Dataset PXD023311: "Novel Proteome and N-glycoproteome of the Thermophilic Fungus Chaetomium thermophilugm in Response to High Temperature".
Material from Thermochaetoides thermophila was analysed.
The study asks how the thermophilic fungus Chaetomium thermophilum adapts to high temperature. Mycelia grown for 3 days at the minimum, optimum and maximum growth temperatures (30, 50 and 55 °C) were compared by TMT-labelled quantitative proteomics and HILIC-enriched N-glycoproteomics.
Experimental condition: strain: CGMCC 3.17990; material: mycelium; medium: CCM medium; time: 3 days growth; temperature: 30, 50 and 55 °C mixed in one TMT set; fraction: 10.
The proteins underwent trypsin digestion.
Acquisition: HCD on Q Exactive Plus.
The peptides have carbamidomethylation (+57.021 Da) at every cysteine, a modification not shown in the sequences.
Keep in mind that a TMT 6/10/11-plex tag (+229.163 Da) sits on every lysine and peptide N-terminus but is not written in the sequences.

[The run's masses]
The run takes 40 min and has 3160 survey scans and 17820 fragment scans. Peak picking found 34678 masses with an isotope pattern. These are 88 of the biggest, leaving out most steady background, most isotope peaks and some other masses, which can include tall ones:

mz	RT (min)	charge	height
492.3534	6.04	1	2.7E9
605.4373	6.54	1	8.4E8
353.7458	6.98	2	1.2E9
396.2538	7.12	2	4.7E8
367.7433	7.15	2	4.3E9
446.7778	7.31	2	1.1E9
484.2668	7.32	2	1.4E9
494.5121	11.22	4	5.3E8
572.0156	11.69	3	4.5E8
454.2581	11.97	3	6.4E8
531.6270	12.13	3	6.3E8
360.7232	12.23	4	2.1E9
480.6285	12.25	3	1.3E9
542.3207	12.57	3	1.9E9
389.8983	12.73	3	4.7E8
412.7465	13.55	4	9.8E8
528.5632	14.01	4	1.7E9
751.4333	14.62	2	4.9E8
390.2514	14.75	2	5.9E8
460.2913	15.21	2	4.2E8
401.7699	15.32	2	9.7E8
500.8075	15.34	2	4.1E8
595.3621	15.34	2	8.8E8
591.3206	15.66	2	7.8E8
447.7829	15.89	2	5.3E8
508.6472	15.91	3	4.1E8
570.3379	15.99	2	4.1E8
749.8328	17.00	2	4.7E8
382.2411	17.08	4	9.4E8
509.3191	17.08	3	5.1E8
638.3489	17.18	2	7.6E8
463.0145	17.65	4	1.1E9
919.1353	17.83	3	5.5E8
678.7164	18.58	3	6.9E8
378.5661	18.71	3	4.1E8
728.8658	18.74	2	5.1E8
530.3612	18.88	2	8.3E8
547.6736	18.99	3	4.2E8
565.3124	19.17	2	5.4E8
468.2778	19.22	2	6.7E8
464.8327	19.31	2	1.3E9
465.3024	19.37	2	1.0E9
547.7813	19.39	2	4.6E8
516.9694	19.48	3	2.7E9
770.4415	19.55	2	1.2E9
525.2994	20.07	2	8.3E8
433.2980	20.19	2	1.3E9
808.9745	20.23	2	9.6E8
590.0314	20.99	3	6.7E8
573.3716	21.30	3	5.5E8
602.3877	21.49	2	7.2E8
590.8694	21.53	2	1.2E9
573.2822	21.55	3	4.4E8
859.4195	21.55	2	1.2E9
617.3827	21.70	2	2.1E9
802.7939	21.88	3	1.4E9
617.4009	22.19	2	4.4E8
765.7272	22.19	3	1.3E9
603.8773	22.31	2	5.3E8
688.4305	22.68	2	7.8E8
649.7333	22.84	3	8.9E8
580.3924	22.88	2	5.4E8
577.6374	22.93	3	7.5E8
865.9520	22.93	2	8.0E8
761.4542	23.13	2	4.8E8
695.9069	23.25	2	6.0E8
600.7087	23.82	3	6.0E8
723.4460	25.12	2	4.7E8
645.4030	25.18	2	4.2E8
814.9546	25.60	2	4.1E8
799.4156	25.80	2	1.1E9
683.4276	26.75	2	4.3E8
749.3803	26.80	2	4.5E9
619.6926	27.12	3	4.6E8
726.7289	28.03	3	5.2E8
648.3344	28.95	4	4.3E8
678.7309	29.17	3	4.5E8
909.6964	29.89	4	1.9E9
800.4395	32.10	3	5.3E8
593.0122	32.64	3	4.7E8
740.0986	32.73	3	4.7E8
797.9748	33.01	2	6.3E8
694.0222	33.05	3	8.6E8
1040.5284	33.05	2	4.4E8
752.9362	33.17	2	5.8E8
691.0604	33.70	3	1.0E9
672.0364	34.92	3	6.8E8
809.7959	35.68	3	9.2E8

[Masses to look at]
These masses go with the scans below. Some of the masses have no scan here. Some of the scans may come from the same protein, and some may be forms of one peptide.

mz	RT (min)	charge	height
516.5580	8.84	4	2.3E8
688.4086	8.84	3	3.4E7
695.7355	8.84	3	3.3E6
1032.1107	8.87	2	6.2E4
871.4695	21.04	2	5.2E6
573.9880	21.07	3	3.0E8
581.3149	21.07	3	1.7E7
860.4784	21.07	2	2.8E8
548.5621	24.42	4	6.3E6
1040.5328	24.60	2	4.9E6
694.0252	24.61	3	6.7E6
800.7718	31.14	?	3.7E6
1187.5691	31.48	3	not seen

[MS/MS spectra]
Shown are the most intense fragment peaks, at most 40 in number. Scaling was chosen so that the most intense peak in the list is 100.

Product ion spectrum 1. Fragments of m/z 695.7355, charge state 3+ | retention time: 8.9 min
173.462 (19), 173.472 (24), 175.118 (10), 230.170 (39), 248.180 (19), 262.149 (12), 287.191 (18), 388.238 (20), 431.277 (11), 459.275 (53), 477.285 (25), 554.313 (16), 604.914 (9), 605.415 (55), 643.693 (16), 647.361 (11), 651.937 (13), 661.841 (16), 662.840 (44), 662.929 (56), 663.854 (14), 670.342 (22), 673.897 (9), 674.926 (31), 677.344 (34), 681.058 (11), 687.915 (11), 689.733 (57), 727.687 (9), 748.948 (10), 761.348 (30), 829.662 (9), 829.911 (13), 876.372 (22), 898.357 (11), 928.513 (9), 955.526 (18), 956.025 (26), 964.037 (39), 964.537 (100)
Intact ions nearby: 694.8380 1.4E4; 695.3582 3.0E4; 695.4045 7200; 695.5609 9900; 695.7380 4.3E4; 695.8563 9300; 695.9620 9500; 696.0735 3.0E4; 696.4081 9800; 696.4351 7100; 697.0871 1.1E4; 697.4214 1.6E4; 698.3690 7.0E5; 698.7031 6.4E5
Explained peaks:
y5^2	662.93
y7^2 +GD	748.95
b5	761.35
b6 +D[+21.9819]	898.36
precursor-H2O^3	689.73
tag ion	230.17
Putative peptide: TEEGDDKKPK plus a sodium ion in place of a proton (+21.982 Da), site not determined [0.25]
Source protein: Heat shock protein hsp90-like protein (CTHT_0068330, G0SH15, Chaetomium thermophilum), if the peptide is right

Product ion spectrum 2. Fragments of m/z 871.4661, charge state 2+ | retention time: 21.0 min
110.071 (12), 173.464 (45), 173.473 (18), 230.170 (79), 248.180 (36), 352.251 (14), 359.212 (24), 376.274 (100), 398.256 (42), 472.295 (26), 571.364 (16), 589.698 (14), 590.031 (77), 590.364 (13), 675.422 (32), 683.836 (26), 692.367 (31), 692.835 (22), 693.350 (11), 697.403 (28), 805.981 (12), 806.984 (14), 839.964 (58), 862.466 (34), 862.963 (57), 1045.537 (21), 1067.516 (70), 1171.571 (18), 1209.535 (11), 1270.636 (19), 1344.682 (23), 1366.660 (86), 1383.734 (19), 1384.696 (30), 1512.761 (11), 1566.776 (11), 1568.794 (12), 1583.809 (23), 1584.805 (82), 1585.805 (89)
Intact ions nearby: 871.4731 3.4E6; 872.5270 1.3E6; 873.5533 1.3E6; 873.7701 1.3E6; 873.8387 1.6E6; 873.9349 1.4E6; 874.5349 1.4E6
Explained peaks:
y1 +K	376.27
y4 +ALD	675.42
y9	1171.57
y10 +V	1270.64
y11 +L	1383.73
y11^2	692.37
b1 +E	359.21
b2 +L	472.30
b3 +V	571.36
b8	1067.52
b11 +ALD	1366.66
precursor-H2O^2	862.47
precursor-NH3^2	862.96
tag ion	230.17
Putative peptide: ELVSNASDALDK with a sodium ion in place of a proton (+21.982 Da); the site is not settled [0.40]
Source protein: Heat shock protein hsp90-like protein (CTHT_0068330, G0SH15, Chaetomium thermophilum), if the peptide is right

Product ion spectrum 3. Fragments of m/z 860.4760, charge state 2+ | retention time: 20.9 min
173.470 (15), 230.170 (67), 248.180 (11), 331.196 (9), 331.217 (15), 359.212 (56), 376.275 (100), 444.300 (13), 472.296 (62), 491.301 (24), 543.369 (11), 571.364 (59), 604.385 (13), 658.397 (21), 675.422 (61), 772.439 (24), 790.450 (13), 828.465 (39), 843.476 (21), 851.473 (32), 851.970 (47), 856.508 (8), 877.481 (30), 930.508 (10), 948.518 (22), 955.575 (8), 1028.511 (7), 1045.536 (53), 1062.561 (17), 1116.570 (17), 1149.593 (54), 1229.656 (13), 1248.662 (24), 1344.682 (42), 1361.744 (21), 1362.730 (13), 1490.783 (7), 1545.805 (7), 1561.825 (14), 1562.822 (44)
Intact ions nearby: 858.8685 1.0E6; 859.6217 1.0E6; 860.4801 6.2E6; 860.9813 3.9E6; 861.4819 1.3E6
Explained peaks:
y1 +K	376.28
y2 +D	491.30
y3 +L	604.39
y4 +A	675.42
y5 +D	790.45
y6 +S	877.48
y7 +A	948.52
y8 +N	1062.56
y9 +S	1149.59
y10 +V	1248.66
y11 +L	1361.74
b1 +E	359.21
b2 +L	472.30
b3 +V	571.36
b4 +S	658.40
b5 +N	772.44
b6 +A	843.48
b7 +S	930.51
b8 +D	1045.54
b9 +A	1116.57
b10 +L	1229.66
b11 +D	1344.68
b8-NH3	1028.51
a1	331.22
a2	444.30
a3	543.37
precursor-H2O^2	851.47
precursor-NH3^2	851.97
tag ion	230.17
Putative peptide: ELVSNASDALDK [0.99]
Source protein: Heat shock protein hsp90-like protein (CTHT_0068330, G0SH15, Chaetomium thermophilum)

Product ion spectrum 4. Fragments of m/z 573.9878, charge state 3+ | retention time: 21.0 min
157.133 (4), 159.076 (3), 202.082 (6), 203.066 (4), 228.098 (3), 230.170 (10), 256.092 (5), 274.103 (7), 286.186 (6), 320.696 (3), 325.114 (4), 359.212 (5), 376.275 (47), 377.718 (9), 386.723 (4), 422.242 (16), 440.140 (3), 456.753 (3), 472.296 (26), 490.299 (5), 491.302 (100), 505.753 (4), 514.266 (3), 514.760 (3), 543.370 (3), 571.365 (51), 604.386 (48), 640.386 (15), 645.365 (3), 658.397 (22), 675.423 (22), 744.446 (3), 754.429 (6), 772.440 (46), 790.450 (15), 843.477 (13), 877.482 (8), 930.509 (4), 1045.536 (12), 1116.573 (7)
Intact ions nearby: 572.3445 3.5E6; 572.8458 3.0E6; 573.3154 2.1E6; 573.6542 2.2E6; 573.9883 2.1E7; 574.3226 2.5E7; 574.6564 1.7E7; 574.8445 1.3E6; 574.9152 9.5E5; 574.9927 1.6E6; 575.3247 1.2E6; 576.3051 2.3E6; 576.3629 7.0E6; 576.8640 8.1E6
The same neutral mass as scan 3, in a different charge state and at about the same time. The peaks in common include that scan's b8, b9, y1, y2, y3, y4, y5 and y6.
Explained peaks:
y1 +K	376.28
y2 +D	491.30
y3 +L	604.39
y4 +A	675.42
y5 +D	790.45
y6 +S	877.48
b1 +E	359.21
b2 +L	472.30
b3 +V	571.37
b4 +S	658.40
b5 +N	772.44
b6 +A	843.48
b7 +S	930.51
b8 +D	1045.54
b9 +A	1116.57
y5-H2O^2	386.72
b4-H2O	640.39
b5-H2O	754.43
a3	543.37
a5	744.45
AS internal	159.08
SN internal	202.08
SD internal	203.07
ASD-H2O internal	256.09
ASD internal	274.10
tag ion	230.17
Putative peptide: ELVSNASDALDK [0.99]
Source protein: Heat shock protein hsp90-like protein (CTHT_0068330, G0SH15, Chaetomium thermophilum)

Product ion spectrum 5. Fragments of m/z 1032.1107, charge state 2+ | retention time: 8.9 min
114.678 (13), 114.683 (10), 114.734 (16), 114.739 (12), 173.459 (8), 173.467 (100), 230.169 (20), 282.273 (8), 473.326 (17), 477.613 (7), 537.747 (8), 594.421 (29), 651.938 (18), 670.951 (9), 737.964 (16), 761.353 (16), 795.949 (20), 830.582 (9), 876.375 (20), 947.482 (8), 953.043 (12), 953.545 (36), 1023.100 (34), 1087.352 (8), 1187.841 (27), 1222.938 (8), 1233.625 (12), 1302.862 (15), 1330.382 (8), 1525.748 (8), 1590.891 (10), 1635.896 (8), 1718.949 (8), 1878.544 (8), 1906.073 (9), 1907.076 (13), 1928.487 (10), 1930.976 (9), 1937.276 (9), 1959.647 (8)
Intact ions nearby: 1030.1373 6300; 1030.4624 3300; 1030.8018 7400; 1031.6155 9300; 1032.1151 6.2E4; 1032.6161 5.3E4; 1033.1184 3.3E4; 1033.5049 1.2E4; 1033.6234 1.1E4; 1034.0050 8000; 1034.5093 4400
Explained peaks:
y2 +PK	473.33
y3 +K	830.58
y4 +K	1187.84
y5 +D	1302.86
y5^2	651.94
y7^2 +GD	737.96
b5	761.35
b6 +D	876.38
b7 +K	1233.63
b8 +K	1590.89
b8^2	795.95
precursor-H2O^2	1023.10
tag ion	230.17
Putative peptide: TEEGDDKKPK [0.99]
Source protein: Heat shock protein hsp90-like protein (CTHT_0068330, G0SH15, Chaetomium thermophilum)

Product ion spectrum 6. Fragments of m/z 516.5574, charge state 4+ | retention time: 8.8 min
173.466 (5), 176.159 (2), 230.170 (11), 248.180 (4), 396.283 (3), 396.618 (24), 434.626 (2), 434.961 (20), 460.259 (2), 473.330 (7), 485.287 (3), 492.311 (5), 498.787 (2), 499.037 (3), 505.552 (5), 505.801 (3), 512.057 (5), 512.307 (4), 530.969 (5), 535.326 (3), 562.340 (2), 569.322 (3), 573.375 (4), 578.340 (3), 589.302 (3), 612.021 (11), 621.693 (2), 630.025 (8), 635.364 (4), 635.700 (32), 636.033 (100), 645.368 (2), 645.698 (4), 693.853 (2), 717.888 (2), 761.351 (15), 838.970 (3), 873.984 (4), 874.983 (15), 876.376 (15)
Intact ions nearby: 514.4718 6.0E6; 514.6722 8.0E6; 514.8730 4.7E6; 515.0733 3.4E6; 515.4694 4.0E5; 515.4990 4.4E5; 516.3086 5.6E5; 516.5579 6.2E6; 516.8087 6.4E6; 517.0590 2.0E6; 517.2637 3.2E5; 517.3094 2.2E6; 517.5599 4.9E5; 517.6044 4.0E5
Same neutral mass as scan 5, in a different charge state and at about the same time. Shared peaks include scan 5's b5, b6 and y2.
Explained peaks:
y2 +PK	473.33
y4^3 +KK	396.62
y5^3 +D	434.96
y7^3 +GD	492.31
y8^3 +E	535.33
y9^3 +E	578.34
b2 +TE	460.26
b3 +E	589.30
b5 +GD	761.35
b6 +D	876.38
b8^3 +KK	530.97
precursor-H2O^4	512.06
precursor-NH3^4	512.31
tag ion	230.17
Putative peptide: TEEGDDKKPK [0.95]
Source protein: Heat shock protein hsp90-like protein (CTHT_0068330, G0SH15, Chaetomium thermophilum)

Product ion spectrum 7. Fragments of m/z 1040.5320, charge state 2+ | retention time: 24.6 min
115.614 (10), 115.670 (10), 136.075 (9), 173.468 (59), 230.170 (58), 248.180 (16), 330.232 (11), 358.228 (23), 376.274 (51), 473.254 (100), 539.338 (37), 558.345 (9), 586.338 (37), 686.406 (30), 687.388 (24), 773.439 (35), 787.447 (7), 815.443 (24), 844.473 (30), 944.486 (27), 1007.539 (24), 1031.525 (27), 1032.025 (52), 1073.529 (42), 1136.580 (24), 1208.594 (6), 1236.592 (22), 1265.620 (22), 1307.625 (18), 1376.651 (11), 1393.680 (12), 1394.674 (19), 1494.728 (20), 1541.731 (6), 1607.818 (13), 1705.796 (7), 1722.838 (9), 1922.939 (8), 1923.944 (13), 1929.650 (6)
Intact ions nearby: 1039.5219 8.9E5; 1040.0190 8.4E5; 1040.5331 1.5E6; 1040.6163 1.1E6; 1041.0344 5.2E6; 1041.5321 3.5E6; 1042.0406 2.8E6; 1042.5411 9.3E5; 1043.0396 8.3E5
Explained peaks:
y1 +K	376.27
y2 +Y	539.34
y3 +F	686.41
y4 +S	773.44
y5 +A	844.47
y6 +Y	1007.54
y7 +E	1136.58
y8 +E	1265.62
y9 +Q	1393.68
y10 +T	1494.73
y11 +I	1607.82
y12 +D	1722.84
b1 +Q	358.23
b2 +D	473.25
b3 +I	586.34
b4 +T	687.39
b5 +Q	815.44
b6 +E	944.49
b7 +E	1073.53
b8 +Y	1236.59
b9 +A	1307.63
b11 +SF	1541.73
b10-H2O	1376.65
a1	330.23
a3	558.35
a5	787.45
a8	1208.59
precursor-H2O^2	1031.53
precursor-NH3^2	1032.03
immonium Y	136.08
tag ion	230.17
y9 iso1	1394.67
Putative peptide: QDITQEEYASFYK [0.99]
Source protein: Heat shock protein hsp90-like protein (CTHT_0068330, G0SH15, Chaetomium thermophilum)

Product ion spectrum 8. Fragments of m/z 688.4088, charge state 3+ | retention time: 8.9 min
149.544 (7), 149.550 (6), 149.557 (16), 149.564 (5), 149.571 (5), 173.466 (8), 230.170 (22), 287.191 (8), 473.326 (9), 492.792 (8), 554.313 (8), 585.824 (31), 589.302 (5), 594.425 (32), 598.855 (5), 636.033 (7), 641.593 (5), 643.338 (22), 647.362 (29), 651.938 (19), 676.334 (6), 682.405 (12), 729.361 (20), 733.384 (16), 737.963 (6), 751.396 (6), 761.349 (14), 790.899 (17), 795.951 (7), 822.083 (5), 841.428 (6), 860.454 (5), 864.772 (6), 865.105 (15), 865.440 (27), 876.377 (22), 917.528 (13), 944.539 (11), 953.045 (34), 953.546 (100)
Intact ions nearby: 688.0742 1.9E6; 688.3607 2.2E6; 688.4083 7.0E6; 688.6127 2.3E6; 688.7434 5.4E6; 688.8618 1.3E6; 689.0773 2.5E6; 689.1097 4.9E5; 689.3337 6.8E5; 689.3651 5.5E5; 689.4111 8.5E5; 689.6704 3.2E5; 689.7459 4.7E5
The same neutral mass as scan 5, in a different charge state and at about the same time. The peaks in common include that scan's b5, b6, b8^2, y2, y5^2 and y7^2.
Explained peaks:
y2 +PK	473.33
y4^2 +KK	594.43
y5^2 +D	651.94
y7^2 +GD	737.96
b3 +TEE	589.30
b5 +GD	761.35
b6 +D	876.38
b8^2 +KK	795.95
precursor-H2O^3	682.41
tag ion	230.17
Putative peptide: TEEGDDKKPK [0.90]
Source protein: Heat shock protein hsp90-like protein (CTHT_0068330, G0SH15, Chaetomium thermophilum)

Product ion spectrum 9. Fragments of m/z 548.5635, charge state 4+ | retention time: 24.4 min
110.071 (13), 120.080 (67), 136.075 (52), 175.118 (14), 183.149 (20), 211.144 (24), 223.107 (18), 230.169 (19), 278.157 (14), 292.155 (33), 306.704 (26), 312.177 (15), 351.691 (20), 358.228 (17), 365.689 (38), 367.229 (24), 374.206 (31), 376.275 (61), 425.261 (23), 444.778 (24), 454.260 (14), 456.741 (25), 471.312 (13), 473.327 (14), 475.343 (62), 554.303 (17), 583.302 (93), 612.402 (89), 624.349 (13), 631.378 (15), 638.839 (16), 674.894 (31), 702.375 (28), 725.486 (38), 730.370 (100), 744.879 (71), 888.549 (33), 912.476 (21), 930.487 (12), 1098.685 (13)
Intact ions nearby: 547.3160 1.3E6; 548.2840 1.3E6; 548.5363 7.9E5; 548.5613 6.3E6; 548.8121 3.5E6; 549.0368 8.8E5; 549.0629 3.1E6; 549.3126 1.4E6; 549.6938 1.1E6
Explained peaks:
y1 +K	376.28
y2 +V	475.34
y3 +H	612.40
y3^2	306.70
y4 +L	725.49
y5 +Y	888.55
y5^2	444.78
y7 +PI	1098.69
y8^2 +Y	631.38
y9^2 +S	674.89
b1 +H	367.23
b2 +S	454.26
b3 +E	583.30
b3^2	292.16
b4 +F	730.37
b4^2	365.69
b6 +IS	930.49
b6-H2O	912.48
b6-H2O^2	456.74
a4	702.38
PI-CO internal	183.15
PI internal	211.14
YPI internal	374.21
PIYLH internal	624.35
immonium H	110.07
immonium F	120.08
immonium Y	136.08
tag ion	230.17
Putative peptide: HSEFISYPIYLHVK [0.99]
Source protein: Heat shock protein hsp90-like protein (CTHT_0068330, G0SH15, Chaetomium thermophilum)

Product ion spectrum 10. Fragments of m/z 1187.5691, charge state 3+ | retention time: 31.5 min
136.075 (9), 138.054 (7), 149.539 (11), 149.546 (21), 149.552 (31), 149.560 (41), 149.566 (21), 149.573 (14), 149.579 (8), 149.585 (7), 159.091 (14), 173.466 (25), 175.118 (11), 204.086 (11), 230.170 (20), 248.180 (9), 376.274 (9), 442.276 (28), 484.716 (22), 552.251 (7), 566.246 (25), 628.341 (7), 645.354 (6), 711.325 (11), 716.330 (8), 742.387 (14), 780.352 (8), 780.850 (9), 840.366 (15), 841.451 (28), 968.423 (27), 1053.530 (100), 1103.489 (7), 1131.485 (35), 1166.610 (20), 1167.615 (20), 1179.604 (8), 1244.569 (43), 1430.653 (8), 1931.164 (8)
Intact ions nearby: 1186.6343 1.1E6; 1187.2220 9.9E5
Explained peaks:
y1 +R	175.12
y4 +PLG	442.28
y6 +GE	628.34
y7 +N	742.39
y8 +V	841.45
y10 +PD	1053.53
y11 +I	1166.61
b4	711.33
b5 +E	840.37
b6 +Q	968.42
b6^2	484.72
b7 +Y	1131.49
b7^2	566.25
b8 +I	1244.57
b9 +W	1430.65
b10^2 +E	780.35
a7	1103.49
immonium Y	136.08
immonium W	159.09
tag ion	230.17
b10^2 iso1	780.85
y11 iso1	1167.62
Putative peptide: HNDDEQYIWESSAGGTFNIIPDVNGEPLGR via the M+1 peak [0.90]
Source protein: Heat shock protein hsp90-like protein (CTHT_0068330, G0SH15, Chaetomium thermophilum)

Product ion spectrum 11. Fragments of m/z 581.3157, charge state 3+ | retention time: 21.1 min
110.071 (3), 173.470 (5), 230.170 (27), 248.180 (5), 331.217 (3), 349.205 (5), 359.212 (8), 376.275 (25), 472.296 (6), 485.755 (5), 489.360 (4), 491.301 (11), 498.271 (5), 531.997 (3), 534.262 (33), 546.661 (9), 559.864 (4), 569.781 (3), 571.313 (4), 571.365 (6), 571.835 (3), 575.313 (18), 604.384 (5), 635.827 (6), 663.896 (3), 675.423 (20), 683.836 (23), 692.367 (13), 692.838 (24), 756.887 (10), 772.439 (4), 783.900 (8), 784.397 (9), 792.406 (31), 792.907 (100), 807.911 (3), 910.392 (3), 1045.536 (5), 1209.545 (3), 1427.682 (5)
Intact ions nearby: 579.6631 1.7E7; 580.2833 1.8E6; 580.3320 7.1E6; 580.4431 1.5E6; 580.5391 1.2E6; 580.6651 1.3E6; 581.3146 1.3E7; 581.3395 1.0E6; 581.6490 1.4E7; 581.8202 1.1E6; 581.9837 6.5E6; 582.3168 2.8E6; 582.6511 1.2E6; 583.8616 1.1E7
Against scan 4, this peptide measures about 21.98 Da heavier. Recurring here: scan 4's b1, b2, b3, b5, y1, y2, y3 and y4.
Explained peaks:
y1 +K	376.28
y2 +D	491.30
y3 +L	604.38
y4 +A	675.42
y7^2 +ASD[+21.9819]	485.76
y10^2 +VSN	635.83
y11^2 +L	692.37
b1 +E	359.21
b2 +L	472.30
b3 +V	571.37
b5 +SN	772.44
y8-NH3^2	534.26
a1	331.22
precursor-H2O^3	575.31
tag ion	230.17
Putative peptide: ELVSNASDALDK + a sodium ion in place of a proton (+21.982 Da) (site open) [0.90]
Source protein: Heat shock protein hsp90-like protein (CTHT_0068330, G0SH15, Chaetomium thermophilum)

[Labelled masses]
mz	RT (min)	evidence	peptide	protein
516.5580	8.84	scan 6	TEEGDDKKPK	Heat shock protein hsp90-like protein (G0SH15)
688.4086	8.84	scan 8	TEEGDDKKPK	Heat shock protein hsp90-like protein (G0SH15)
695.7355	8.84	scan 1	TEEGDDKKPK and a sodium ion in place of a proton (+21.982 Da), position not fixed by the fragments (only a guess)	Heat shock protein hsp90-like protein (G0SH15), if the peptide is right
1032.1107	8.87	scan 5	TEEGDDKKPK	Heat shock protein hsp90-like protein (G0SH15)
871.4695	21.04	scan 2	ELVSNASDALDK + a sodium ion in place of a proton (+21.982 Da) (site open) (only a guess)	Heat shock protein hsp90-like protein (G0SH15), if the peptide is right
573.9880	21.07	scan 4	ELVSNASDALDK	Heat shock protein hsp90-like protein (G0SH15)
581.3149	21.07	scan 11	ELVSNASDALDK with a sodium ion in place of a proton (+21.982 Da); the site is not settled	Heat shock protein hsp90-like protein (G0SH15)
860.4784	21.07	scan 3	ELVSNASDALDK	Heat shock protein hsp90-like protein (G0SH15)
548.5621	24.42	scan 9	HSEFISYPIYLHVK	Heat shock protein hsp90-like protein (G0SH15)
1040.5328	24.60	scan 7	QDITQEEYASFYK	Heat shock protein hsp90-like protein (G0SH15)
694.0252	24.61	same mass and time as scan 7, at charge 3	QDITQEEYASFYK	Heat shock protein hsp90-like protein (G0SH15)
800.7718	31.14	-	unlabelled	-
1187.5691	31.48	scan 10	HNDDEQYIWESSAGGTFNIIPDVNGEPLGR via the M+1 peak	Heat shock protein hsp90-like protein (G0SH15)

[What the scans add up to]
- Scans 3, 4, 5, 6, 7, 8, 9, 10 and 11: 5 peptides of Heat shock protein hsp90-like protein (CTHT_0068330, G0SH15, Chaetomium thermophilum). These scans cover residues 34-45, 141-170, 198-211, 231-240 and 283-295 of its 709 residues. Scans 1 and 2 may belong here too.